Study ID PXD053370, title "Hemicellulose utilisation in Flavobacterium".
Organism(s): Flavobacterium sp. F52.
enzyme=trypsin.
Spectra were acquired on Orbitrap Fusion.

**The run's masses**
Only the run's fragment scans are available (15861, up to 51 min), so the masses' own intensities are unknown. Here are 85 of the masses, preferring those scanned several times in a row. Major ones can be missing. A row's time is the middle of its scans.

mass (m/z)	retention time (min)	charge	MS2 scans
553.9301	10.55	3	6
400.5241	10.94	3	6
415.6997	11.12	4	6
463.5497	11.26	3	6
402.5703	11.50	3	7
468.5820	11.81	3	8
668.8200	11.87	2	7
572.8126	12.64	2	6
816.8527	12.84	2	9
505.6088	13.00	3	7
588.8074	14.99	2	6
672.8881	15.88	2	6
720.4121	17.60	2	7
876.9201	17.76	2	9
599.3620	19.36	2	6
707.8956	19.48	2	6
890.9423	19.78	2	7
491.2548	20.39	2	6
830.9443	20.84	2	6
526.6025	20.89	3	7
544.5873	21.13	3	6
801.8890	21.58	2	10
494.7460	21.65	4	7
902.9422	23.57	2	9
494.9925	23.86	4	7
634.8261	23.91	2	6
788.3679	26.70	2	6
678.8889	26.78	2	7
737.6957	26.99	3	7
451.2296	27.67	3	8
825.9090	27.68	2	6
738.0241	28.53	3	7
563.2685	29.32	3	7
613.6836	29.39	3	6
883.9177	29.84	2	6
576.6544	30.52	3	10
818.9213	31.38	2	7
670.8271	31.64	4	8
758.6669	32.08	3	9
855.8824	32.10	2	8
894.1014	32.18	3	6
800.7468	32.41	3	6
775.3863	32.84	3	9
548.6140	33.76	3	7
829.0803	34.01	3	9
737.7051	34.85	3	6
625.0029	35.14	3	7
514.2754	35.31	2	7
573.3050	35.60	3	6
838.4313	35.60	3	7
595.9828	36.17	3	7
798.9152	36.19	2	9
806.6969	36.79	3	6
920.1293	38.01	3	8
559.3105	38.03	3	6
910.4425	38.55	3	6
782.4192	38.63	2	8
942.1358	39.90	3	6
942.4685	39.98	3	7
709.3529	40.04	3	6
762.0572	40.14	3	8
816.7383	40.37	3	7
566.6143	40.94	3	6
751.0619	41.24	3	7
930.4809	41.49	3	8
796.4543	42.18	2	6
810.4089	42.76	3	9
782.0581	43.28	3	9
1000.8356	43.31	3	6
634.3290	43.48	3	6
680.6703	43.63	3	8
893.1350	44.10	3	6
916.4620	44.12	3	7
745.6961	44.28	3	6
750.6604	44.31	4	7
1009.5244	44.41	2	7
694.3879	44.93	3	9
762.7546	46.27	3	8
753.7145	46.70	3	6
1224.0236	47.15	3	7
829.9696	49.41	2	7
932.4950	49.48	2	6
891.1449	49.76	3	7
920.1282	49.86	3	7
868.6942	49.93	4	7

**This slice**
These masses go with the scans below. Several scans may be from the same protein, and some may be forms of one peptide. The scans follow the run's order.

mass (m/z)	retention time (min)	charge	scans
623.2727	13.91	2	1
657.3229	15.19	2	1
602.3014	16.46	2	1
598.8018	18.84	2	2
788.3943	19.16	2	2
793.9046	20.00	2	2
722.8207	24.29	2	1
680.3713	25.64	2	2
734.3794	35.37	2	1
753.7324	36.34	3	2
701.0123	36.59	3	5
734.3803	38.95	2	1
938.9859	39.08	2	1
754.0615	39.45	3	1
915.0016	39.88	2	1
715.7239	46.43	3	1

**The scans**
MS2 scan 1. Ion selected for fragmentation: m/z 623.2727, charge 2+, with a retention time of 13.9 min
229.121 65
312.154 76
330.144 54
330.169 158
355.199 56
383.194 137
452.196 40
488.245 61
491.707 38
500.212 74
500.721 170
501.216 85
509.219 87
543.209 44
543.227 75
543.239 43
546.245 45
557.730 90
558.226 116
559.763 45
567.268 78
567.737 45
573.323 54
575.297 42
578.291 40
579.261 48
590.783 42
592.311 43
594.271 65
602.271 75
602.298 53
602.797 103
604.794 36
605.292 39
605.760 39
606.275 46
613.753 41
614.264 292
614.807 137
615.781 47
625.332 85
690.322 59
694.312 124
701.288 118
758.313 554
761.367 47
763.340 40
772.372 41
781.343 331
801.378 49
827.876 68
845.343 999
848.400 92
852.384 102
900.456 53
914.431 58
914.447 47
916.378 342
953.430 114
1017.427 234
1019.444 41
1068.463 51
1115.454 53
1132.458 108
Leading candidate: IDTASGSYM(+15.99)ER (99%)
Fragment assignments: b(2) (229.12) | b(3)-H2O (312.15) | b(3) (330.17) | b(4)-H2O (383.19) | b(5) (488.25) | y(9)-H2O(2+) (500.21) | y(9)(2+) (509.22) | y(10)-H2O(2+) (557.73) | y(10)-NH3(2+) (558.23) | y(4) (614.26) | y(6)-CH4SO (694.31) | y(5) (701.29) | y(6) (758.31) | y(7)-CH4SO (781.34) | y(7) (845.34) | y(8)-CH4SO (852.38) | y(8) (916.38) | y(9)-CH4SO (953.43) | y(9) (1017.43) | y(10)-CH4SO (1068.46) | y(10) (1132.46)

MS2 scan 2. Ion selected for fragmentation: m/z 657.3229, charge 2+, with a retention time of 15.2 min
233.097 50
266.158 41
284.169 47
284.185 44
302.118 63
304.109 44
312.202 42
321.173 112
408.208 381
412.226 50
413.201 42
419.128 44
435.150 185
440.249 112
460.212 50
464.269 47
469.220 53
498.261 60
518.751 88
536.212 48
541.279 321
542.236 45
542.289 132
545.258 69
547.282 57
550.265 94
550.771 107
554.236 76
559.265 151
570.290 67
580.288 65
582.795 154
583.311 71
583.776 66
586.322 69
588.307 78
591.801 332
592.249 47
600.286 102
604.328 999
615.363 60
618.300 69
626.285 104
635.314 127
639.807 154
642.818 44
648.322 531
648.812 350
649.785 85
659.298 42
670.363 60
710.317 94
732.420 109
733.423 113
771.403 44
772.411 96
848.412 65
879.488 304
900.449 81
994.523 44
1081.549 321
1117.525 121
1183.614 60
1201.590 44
Leading candidate: MSTDFKPVSSSK (60%); else MTSDFKPVSSSK (40%)
The peaks leave doubt about the order of one residue pair.
Source protein: Acyl-CoA thioester hydrolase (BB050_02436, A0AAC9D2F0, Flavobacterium anhuiense), if the peptide is right
Fragment assignments, assuming the first: b(3)-H2O (302.12) | y(3) (321.17) | y(4) (408.21) | b(4) (435.15) | y(8)(2+) (440.25) | y(11)-H2O(2+) (582.80) | y(6)-H2O (586.32) | y(11)(2+) (591.80) | y(6) (604.33) | prec-H2O(2+) (648.32) | prec-NH3(2+) (648.81) | b(6) (710.32) | y(7) (732.42) | y(8) (879.49) | y(9) (994.52)

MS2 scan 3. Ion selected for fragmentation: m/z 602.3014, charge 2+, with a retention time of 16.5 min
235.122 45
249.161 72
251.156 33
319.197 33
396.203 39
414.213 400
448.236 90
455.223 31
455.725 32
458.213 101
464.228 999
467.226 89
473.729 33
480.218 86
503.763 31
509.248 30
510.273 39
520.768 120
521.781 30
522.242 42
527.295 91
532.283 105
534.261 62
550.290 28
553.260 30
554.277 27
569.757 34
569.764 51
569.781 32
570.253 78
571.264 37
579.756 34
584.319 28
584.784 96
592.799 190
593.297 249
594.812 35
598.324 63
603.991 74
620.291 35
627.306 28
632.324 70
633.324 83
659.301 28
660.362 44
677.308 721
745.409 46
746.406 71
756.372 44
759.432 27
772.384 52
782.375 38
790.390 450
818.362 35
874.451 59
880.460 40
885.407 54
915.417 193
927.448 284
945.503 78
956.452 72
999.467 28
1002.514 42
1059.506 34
Leading candidate: YIHIGGDEATK (99%)
Source protein: beta-N-acetylhexosaminidase (SAMN02927916_4022, A0ABY0M1M7, Flavobacterium anhuiense)
Fragment assignments: a(2) (249.16) | y(3) (319.20) | b(3)-H2O (396.20) | b(3) (414.21) | y(4) (448.24) | y(9)-H2O(2+) (455.22) | y(9)-H2O(2+) isotope (455.73) | y(9)(2+) (464.23) | y(10)(2+) (520.77) | b(4) (527.30) | b(5) (584.32) | prec-H2O(2+) (593.30) | y(6) (620.29) | y(7)-H2O (659.30) | y(7) (677.31) | b(7) (756.37) | y(8)-H2O (772.38) | y(8) (790.39) | b(8) (885.41) | y(9) (927.45) | b(9) (956.45)

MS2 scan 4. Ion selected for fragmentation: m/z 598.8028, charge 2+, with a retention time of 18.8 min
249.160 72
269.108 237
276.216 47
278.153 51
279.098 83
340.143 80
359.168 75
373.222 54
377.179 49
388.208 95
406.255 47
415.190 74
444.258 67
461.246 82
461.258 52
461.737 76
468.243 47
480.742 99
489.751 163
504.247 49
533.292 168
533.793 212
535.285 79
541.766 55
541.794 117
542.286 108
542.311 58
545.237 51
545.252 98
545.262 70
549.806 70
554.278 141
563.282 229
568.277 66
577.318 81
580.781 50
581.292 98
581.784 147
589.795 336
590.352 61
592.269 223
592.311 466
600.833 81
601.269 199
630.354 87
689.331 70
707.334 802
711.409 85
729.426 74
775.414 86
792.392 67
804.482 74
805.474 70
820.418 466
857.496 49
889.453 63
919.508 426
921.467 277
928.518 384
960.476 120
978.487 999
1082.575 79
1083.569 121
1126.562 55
Leading candidate: AFGTIDGEMKK (99%)
Source protein: Phenylalanyl-tRNA synthetase subunit alpha (NU08_1749, A0A444W0M5, Flavobacterium anhuiense)
Fragment assignments: b(4)-H2O (359.17) | b(4) (377.18) | y(3) (406.26) | y(8)(2+) (461.25) | y(9)-H2O(2+) (480.74) | y(9)(2+) (489.75) | y(4) (535.29) | y(10)-H2O(2+) (554.28) | y(10)(2+) (563.28) | prec-H2O(2+) (589.80) | y(5) (592.31) | y(6)-H2O (689.33) | y(6) (707.33) | y(7) (820.42) | y(8) (921.47) | y(9)-H2O (960.48) | y(9) (978.49)

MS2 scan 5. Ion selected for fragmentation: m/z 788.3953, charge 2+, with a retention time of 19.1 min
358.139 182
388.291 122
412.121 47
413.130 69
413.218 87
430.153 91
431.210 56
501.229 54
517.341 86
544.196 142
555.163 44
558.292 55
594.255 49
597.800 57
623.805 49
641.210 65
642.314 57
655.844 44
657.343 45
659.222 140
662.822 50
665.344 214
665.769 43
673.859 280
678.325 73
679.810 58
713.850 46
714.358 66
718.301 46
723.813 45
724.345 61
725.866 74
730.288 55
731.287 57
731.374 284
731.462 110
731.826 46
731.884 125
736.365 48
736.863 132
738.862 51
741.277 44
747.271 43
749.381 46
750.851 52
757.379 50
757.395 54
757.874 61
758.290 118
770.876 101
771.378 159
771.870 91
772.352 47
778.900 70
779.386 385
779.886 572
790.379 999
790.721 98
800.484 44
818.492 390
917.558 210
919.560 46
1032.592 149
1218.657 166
Leading candidate: NDQGEDVSTLEIKK (99%)
Source protein: RNA polymerase sigma 54 subunit RpoN (NU08_1593, A0A444W068, Flavobacterium anhuiense)
Fragment assignments: b(3) (358.14) | y(3) (388.29) | DQGE internal (430.15) | STLE internal (431.21) | y(4) (517.34) | b(5) (544.20) | b(6)-H2O (641.21) | b(6) (659.22) | y(12)-NH3(2+) (665.34) | y(12)(2+) (673.86) | y(13)(2+) (731.37) | y(6) (731.46) | b(7)-NH3 (741.28) | b(7) (758.29) | prec-H2O(2+) (779.39) | prec-NH3(2+) (779.89) | y(7)-H2O (800.48) | y(7) (818.49) | y(8) (917.56) | y(9) (1032.59) | y(11) (1218.66)

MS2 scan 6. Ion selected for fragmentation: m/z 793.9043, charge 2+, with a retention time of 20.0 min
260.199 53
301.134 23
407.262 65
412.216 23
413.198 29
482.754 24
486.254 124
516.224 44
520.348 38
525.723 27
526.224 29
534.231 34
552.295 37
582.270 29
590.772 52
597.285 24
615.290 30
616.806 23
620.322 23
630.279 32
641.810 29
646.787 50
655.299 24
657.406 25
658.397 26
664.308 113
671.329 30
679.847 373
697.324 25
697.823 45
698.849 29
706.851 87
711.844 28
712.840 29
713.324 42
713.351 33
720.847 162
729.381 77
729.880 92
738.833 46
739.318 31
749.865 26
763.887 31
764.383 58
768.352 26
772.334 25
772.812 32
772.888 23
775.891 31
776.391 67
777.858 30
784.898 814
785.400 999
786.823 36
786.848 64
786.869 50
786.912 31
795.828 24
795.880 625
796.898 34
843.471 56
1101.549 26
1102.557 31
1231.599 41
Leading candidate: EVKEEEGEHIFIK (80%); else DIKEEEGEHIFIK (10%)
More than one peptide fits the precursor and some of the fragments.
Fragment assignments, assuming the first: y(2) (260.20) | y(3) (407.26) | b(4) (486.25) | KEEE internal (516.22) | y(4) (520.35) | b(9)-NH3(2+) (525.72) | b(9)-NH3(2+) isotope (526.22) | b(9)(2+) (534.23) | b(10)-NH3(2+) (582.27) | b(10)(2+) (590.77) | b(5)-H2O (597.29) | b(5) (615.29) | b(11)-H2O(2+) (655.30) | y(5) (657.41) | b(11)(2+) (664.31) | y(11)-NH3(2+) (671.33) | y(11)(2+) (679.85) | b(12)-H2O(2+) (711.84) | b(12)(2+) (720.85) | y(12)(2+) (729.38) | y(12)(2+) isotope (729.88) | prec-H2O(2+) (784.90) | prec-NH3(2+) (785.40) | y(7) (843.47) | y(9) (1101.55) | y(9) isotope (1102.56)

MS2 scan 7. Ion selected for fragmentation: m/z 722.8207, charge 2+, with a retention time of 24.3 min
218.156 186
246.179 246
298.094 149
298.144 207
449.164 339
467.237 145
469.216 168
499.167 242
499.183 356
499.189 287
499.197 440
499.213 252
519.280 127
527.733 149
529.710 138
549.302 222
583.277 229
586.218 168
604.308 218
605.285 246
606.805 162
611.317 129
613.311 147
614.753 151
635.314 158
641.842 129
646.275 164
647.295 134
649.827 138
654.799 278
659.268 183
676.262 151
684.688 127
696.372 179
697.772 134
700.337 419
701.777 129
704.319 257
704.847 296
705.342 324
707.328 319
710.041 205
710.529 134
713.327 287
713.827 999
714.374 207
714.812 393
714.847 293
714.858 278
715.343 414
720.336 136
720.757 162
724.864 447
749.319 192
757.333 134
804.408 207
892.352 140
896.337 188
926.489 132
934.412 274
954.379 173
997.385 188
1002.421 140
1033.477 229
Leading candidate: HC(+57.02)NSSYFTMVAK (90%)
Source protein: Acyl-CoA thioester hydrolase (BB050_02436, A0AAC9D2F0, Flavobacterium anhuiense)
Fragment assignments: b(2) (298.09) | b(4) (499.17) | b(8)(2+) (499.20) | y(5) (549.30) | y(6) (696.37) | prec-H2O(2+) (713.83) | b(7) (896.34) | b(8) (997.39)

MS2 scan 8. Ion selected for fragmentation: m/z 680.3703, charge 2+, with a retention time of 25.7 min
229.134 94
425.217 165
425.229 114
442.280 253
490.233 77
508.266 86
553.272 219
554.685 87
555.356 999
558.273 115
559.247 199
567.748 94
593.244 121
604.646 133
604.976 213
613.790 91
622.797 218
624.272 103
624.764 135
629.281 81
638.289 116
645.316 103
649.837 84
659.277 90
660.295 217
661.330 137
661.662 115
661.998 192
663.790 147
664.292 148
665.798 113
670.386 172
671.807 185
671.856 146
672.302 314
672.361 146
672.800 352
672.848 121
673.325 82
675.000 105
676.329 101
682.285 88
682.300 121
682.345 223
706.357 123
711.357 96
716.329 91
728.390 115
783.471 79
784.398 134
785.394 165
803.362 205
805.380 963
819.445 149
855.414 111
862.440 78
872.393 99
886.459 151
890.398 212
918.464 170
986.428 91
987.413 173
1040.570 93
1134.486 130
Leading candidate: YREQLDIPVAR (99%)
Source protein: RNA polymerase sigma 54 subunit RpoN (NU08_1593, A0A444W068, Flavobacterium anhuiense)
Fragment assignments: y(4) (442.28) | b(8)(2+) (508.27) | y(5) (555.36) | y(6) (670.39) | prec-NH3(2+) (671.86) | prec-NH3(2+) isotope (672.36) | b(5)-NH3 (673.33) | y(7) (783.47) | b(6) (805.38) | b(7) (918.46) | y(9) (1040.57)

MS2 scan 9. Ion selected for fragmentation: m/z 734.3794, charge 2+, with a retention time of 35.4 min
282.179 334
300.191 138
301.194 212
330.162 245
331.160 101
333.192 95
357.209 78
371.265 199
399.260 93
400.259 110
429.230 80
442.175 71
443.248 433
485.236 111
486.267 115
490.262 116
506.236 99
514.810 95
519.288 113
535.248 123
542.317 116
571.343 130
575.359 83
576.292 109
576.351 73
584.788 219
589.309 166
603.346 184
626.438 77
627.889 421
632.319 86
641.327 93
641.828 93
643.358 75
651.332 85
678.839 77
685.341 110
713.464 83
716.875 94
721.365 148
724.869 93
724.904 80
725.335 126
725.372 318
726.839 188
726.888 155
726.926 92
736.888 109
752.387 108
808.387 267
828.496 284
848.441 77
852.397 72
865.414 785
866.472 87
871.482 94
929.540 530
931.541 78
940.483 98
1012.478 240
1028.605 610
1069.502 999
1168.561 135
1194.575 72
Leading candidate: VSLVGFGSWSVSSR (99%)
Source protein: DNA-binding protein HU-beta (hupB, A0A1G5JGU9, Flavobacterium anhuiense)
Fragment assignments: b(3)-H2O (282.18) | b(3) (300.19) | SLVG internal (357.21) | a(4) (371.27) | b(4) (399.26) | y(10)(2+) (535.25) | y(11)(2+) (584.79) | b(6) (603.35) | y(12)-H2O(2+) (632.32) | y(12)(2+) (641.33) | y(12)(2+) isotope (641.83) | y(6) (721.37) | prec-H2O(2+) (725.37) | y(7) (808.39) | y(8) (865.41) | y(9) (1012.48) | y(10) (1069.50) | y(11) (1168.56)

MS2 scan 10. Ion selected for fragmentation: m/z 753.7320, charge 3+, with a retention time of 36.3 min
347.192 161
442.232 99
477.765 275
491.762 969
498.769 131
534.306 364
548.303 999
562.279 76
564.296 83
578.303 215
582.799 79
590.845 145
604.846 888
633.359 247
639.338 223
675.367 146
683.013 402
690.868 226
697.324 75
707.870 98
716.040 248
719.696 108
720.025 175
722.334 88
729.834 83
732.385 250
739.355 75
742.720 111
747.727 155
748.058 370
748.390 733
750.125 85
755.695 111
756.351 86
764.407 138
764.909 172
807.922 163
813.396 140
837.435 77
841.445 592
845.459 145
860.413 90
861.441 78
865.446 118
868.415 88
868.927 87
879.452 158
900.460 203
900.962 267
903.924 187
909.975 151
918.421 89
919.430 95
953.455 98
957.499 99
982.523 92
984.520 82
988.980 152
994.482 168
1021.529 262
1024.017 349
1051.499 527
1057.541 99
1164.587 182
Leading candidate: LVNNHPGLHLIGDFSNAIEAK (99%)
Source protein: LytTR family two component transcriptional regulator (yehT_6, A0A1G5GVA4, Flavobacterium anhuiense)
Fragment assignments: y(3) (347.19) | b(9)(2+) (491.76) | b(10)(2+) (548.30) | b(5) (578.30) | y(11)(2+) (582.80) | b(11)(2+) (604.85) | b(12)(2+) (633.36) | y(12)(2+) (639.34) | b(6) (675.37) | y(19)(3+) (683.01) | b(13)(2+) (690.87) | y(13)(2+) (707.87) | y(20)(3+) (716.04) | b(7) (732.39) | prec-H2O(3+) (747.73) | prec-NH3(3+) (748.06) | prec-NH3(3+) isotope (748.39) | b(14)(2+) (764.41) | b(14)(2+) isotope (764.91) | b(15)(2+) (807.92) | y(16)(2+) (841.45) | b(8) (845.46) | y(8)-H2O (861.44) | y(8) (879.45) | b(17)(2+) (900.46) | y(17)-H2O(2+) (900.96) | y(17)(2+) (909.98) | b(9) (982.52) | y(9) (994.48) | b(19)(2+) (1021.53) | y(19)(2+) (1024.02) | y(10) (1051.50) | y(11) (1164.59)

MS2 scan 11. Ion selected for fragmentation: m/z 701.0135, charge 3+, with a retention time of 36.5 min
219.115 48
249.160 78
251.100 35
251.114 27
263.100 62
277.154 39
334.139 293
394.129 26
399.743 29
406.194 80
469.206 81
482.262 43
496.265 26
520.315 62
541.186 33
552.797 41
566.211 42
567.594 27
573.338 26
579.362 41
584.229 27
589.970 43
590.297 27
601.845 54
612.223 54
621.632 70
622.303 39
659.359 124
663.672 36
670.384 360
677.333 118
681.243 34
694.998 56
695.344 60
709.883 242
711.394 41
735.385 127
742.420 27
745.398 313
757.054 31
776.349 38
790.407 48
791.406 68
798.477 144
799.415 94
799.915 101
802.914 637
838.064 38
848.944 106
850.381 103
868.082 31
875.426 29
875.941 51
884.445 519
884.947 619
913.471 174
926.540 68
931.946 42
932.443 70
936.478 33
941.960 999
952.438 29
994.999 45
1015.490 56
Leading candidate: AFDYDATDYLQKPIAVDR (99%)
Source protein: LytTR family two component transcriptional regulator (yehT_6, A0A1G5GVA4, Flavobacterium anhuiense)
Fragment assignments: b(2) (219.12) | YL-CO internal (249.16) | FD internal (263.10) | YL internal (277.15) | b(3) (334.14) | y(7)(2+) (399.74) | y(9)(2+) (520.32) | FDYD internal (541.19) | y(5) (573.34) | a(5) (584.23) | y(10)(2+) (601.85) | b(5) (612.22) | y(11)(2+) (659.36) | y(6) (670.38) | y(17)(3+) (677.33) | prec-H2O(3+) (695.00) | y(12)(2+) (709.88) | y(13)(2+) (745.40) | y(7) (798.48) | y(14)(2+) (802.91) | y(15)-NH3(2+) (875.94) | y(15)(2+) (884.45) | y(15)(2+) isotope (884.95) | y(8) (926.54) | y(16)(2+) (941.96) | y(17)(2+) (1015.49)

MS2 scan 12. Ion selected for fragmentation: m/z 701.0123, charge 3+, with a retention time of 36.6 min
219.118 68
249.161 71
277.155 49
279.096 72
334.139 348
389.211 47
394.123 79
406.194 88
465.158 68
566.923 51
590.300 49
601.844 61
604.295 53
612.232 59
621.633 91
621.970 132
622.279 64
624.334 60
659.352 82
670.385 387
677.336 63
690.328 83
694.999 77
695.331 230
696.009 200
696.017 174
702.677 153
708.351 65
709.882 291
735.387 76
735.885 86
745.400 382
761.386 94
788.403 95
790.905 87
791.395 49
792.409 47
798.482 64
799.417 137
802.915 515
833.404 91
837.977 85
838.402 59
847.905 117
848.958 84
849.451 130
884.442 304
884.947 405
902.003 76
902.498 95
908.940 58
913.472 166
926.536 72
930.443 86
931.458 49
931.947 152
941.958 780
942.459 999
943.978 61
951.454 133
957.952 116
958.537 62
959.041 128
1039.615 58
The same precursor as scan 11 and at about the same time. Recurring here: scan 11's y(8), y(10)(2+), y(11)(2+), y(12)(2+), y(13)(2+), y(14)(2+), y(15)(2+) and y(16)(2+).
Leading candidate: AFDYDATDYLQKPIAVDR (99%)
Source protein: LytTR family two component transcriptional regulator (yehT_6, A0A1G5GVA4, Flavobacterium anhuiense)
Fragment assignments: YL internal (277.16) | DY internal (279.10) | b(3) (334.14) | y(3) (389.21) | DYD internal (394.12) | DYDA internal (465.16) | y(10)(2+) (601.84) | b(5) (612.23) | y(11)(2+) (659.35) | y(6) (670.39) | prec-H2O(3+) (695.00) | prec-NH3(3+) (695.33) | y(12)(2+) (709.88) | y(13)(2+) (745.40) | y(7) (798.48) | y(14)(2+) (802.92) | b(15)-H2O(2+) (847.91) | y(15)(2+) (884.44) | y(15)(2+) isotope (884.95) | y(8) (926.54) | y(16)(2+) (941.96) | y(16)(2+) isotope (942.46) | y(9) (1039.62)

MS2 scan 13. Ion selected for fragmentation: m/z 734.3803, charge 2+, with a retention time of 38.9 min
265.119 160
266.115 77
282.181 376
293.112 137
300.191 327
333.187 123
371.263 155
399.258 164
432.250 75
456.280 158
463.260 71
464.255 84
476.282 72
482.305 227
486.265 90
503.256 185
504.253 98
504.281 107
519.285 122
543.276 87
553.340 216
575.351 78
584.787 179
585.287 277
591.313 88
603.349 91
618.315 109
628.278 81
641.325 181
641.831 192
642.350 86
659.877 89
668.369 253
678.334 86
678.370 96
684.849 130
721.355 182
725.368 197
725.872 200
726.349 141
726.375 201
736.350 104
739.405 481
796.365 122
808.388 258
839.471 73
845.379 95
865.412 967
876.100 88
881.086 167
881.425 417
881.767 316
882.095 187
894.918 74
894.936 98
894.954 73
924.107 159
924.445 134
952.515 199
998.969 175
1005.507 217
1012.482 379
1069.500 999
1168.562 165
The same precursor as scan 9, but 4 min later. Shared peaks include scan 9's y(6), y(7), y(8), y(9), y(10), y(11), y(11)(2+) and y(12)(2+).
Leading candidate: VSLVGFGSWSVSSR (99%)
Source protein: DNA-binding protein HU-beta (hupB, A0A1G5JGU9, Flavobacterium anhuiense)
Fragment assignments: b(3)-H2O (282.18) | b(3) (300.19) | a(4) (371.26) | b(4) (399.26) | b(5) (456.28) | a(6) (575.35) | y(11)(2+) (584.79) | b(6) (603.35) | y(12)(2+) (641.33) | y(12)(2+) isotope (641.83) | b(7)-H2O (642.35) | y(13)(2+) (684.85) | y(6) (721.36) | prec-H2O(2+) (725.37) | prec-NH3(2+) (725.87) | prec-NH3(2+) isotope (726.38) | y(7) (808.39) | y(8) (865.41) | y(9) (1012.48) | y(10) (1069.50) | y(11) (1168.56)

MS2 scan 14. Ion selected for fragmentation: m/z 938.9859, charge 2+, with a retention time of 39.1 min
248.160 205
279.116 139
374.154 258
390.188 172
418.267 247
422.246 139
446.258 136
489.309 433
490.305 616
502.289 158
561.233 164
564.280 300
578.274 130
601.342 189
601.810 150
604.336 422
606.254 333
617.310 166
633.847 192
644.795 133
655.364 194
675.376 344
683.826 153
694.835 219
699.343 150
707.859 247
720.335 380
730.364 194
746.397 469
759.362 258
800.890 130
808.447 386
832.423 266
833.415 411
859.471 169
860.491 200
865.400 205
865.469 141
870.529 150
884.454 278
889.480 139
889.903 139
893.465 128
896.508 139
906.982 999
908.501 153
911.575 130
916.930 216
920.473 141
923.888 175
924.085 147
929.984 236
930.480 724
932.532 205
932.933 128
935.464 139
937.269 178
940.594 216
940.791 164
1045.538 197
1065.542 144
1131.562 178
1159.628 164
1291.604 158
Leading candidate: M(+15.99)NKSELIDAIAADAGITK (99%)
Source protein: DNA-binding protein HU-beta (hupB, A0A1G5JGU9, Flavobacterium anhuiense)
Fragment assignments: y(2) (248.16) | b(3) (390.19) | y(4) (418.27) | y(5) (489.31) | b(11)(2+) (601.81) | y(6) (604.34) | b(5) (606.25) | y(7) (675.38) | b(13)(2+) (694.84) | b(14)(2+) (730.36) | y(8) (746.40) | y(16)(2+) (808.45) | b(7) (832.42) | y(9) (859.47) | y(17)(2+) (865.47) | prec-H2O(2+) (929.98) | prec-NH3(2+) (930.48) | y(11) (1045.54) | b(10) (1131.56)

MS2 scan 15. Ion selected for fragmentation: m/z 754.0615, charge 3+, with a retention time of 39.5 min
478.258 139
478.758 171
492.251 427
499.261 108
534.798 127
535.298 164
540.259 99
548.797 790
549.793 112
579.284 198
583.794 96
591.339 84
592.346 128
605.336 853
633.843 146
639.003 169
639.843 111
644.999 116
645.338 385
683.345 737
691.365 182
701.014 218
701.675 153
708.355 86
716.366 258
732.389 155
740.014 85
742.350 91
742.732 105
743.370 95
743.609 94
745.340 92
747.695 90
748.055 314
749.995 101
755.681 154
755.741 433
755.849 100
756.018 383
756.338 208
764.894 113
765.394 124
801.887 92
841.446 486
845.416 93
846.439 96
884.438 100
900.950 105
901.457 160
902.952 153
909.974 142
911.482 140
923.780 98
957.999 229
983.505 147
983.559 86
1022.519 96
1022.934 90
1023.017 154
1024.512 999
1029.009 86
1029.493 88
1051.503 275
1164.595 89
Against scan 10, the neutral mass is about 0.99 Da heavier. Recurring here: scan 10's y(10), y(11), y(16)(2+) and y(17)(2+). Shifted by that mass, divided by the ion's charge: scan 10's b(5) to 579.28, b(8) to 846.44, b(9) to 983.51, b(9)(2+) to 492.25, b(10)(2+) to 548.80.
Leading candidate: LVNN(+0.98)HPGLHLIGDFSNAIEAK (55%); else LVN(+0.98)NHPGLHLIGDFSNAIEAK (45%)
The site of the modification is ambiguous.
Source protein: LytTR family two component transcriptional regulator (yehT_6, A0A1G5GVA4, Flavobacterium anhuiense)
Fragment assignments, assuming the first: b(9)(2+) (492.25) | b(10)(2+) (548.80) | b(5) (579.28) | b(11)(2+) (605.34) | b(12)(2+) (633.84) | y(19)(3+) (683.35) | b(13)(2+) (691.37) | y(20)(3+) (716.37) | y(7) (732.39) | prec-H2O(3+) (748.06) | b(14)(2+) (764.89) | b(14)(2+) isotope (765.39) | y(16)(2+) (841.45) | b(8) (846.44) | b(17)(2+) (900.95) | y(17)-NH3(2+) (901.46) | y(17)(2+) (909.97) | b(9) (983.51) | y(19)(2+) (1024.51) | y(10) (1051.50) | y(11) (1164.60)

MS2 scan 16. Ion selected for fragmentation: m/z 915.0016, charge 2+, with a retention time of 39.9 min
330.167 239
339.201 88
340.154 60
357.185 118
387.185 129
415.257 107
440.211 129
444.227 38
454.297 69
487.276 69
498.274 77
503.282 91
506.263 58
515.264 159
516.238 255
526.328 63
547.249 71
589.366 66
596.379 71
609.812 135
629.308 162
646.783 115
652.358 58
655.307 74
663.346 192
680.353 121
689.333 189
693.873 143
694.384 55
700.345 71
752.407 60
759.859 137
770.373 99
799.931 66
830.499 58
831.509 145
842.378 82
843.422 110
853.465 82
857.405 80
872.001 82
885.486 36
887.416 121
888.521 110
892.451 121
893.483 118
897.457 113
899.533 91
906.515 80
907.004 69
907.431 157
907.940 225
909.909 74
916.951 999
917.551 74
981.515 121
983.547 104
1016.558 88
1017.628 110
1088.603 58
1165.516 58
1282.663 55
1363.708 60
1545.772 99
Leading candidate: SELIDAIAADAGITKAAAK (90%)
Source protein: DNA-binding protein HU-beta (hupB, A0A1G5JGU9, Flavobacterium anhuiense)
Fragment assignments: b(3) (330.17) | y(6) (589.37) | b(6) (629.31) | y(15)(2+) (693.87) | y(9) (830.50) | y(11) (1016.56)

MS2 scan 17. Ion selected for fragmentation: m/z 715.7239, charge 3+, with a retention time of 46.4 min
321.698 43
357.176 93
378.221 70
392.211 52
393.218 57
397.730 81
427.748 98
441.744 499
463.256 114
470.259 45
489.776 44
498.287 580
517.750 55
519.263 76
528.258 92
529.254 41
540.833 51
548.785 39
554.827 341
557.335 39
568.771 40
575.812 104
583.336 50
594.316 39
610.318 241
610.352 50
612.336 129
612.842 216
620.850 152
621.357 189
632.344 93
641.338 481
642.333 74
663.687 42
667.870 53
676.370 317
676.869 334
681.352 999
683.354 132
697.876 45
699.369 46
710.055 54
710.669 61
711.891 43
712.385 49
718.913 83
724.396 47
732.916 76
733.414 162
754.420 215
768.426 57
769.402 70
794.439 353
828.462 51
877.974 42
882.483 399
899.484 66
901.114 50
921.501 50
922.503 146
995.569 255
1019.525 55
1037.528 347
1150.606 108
Leading candidate: IHGGYILQLLDQIAFASASK (99%)
Source protein: Acyl-CoA thioester hydrolase (BB050_02436, A0AAC9D2F0, Flavobacterium anhuiense)
Fragment assignments: LDQ internal (357.18) | y(4) (392.21) | y(8)(2+) (397.73) | b(8)(2+) (441.74) | y(5) (463.26) | QLLD internal (470.26) | b(9)-NH3(2+) (489.78) | b(9)(2+) (498.29) | y(10)(2+) (519.26) | b(5) (528.26) | b(10)(2+) (554.83) | y(11)(2+) (575.81) | y(6) (610.32) | b(11)(2+) (612.34) | y(12)(2+) (632.34) | b(6) (641.34) | b(12)-NH3(2+) (667.87) | b(12)(2+) (676.37) | b(12)(2+) isotope (676.87) | y(7) (681.35) | prec-NH3(3+) (710.06) | b(13)-NH3(2+) (724.40) | b(13)(2+) (732.92) | b(7) (754.42) | b(14)(2+) (768.43) | y(8) (794.44) | b(8) (882.48) | y(9) (922.50) | b(9) (995.57) | y(10)-H2O (1019.53) | y(10) (1037.53) | y(11) (1150.61)

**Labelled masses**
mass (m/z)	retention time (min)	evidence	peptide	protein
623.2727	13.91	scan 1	IDTASGSYM(+15.99)ER	-
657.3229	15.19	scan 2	MSTDFKPVSSSK (uncertain)	Acyl-CoA thioester hydrolase (A0AAC9D2F0), if the peptide is right
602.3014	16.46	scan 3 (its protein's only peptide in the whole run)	YIHIGGDEATK	beta-N-acetylhexosaminidase (A0ABY0M1M7) (rests on one peptide)
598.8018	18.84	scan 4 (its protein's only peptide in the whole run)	AFGTIDGEMKK	Phenylalanyl-tRNA synthetase subunit alpha (A0A444W0M5) (rests on one peptide)
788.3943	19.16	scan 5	NDQGEDVSTLEIKK	RNA polymerase sigma 54 subunit RpoN (A0A444W068)
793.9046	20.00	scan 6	EVKEEEGEHIFIK (uncertain)	-
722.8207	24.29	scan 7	HC(+57.02)NSSYFTMVAK	Acyl-CoA thioester hydrolase (A0AAC9D2F0)
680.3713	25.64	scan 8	YREQLDIPVAR	RNA polymerase sigma 54 subunit RpoN (A0A444W068)
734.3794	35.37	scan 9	VSLVGFGSWSVSSR	hupB
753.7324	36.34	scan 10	LVNNHPGLHLIGDFSNAIEAK	LytTR family two component transcriptional regulator (A0A1G5GVA4)
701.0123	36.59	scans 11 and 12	AFDYDATDYLQKPIAVDR	LytTR family two component transcriptional regulator (A0A1G5GVA4)
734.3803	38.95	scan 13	VSLVGFGSWSVSSR	hupB
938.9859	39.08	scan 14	M(+15.99)NKSELIDAIAADAGITK	hupB
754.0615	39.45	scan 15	LVNN(+0.98)HPGLHLIGDFSNAIEAK (site uncertain)	LytTR family two component transcriptional regulator (A0A1G5GVA4)
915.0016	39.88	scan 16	SELIDAIAADAGITKAAAK	hupB
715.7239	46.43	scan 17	IHGGYILQLLDQIAFASASK	Acyl-CoA thioester hydrolase (A0AAC9D2F0)

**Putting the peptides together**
- Scans 5 and 8: 2 peptides of RNA polymerase sigma 54 subunit RpoN (NU08_1593, A0A444W068, Flavobacterium anhuiense). These scans cover residues 419-432 and 471-481 of its 486 residues.
- Scans 7 and 17: 2 peptides of Acyl-CoA thioester hydrolase (BB050_02436, A0AAC9D2F0, Flavobacterium anhuiense). These scans cover residues 30-49 and 107-118 of its 182 residues. Scan 2 may belong here too.
- Scans 9, 13, 14 and 16: 3 peptides of DNA-binding protein HU-beta (hupB, A0A1G5JGU9, Flavobacterium anhuiense). These scans cover residues 1-22 and 42-55 of its 90 residues.
- Scans 10, 11, 12 and 15: 2 peptides of LytTR family two component transcriptional regulator (yehT_6, A0A1G5GVA4, Flavobacterium anhuiense). These scans cover residues 21-41 and 89-106 of its 232 residues.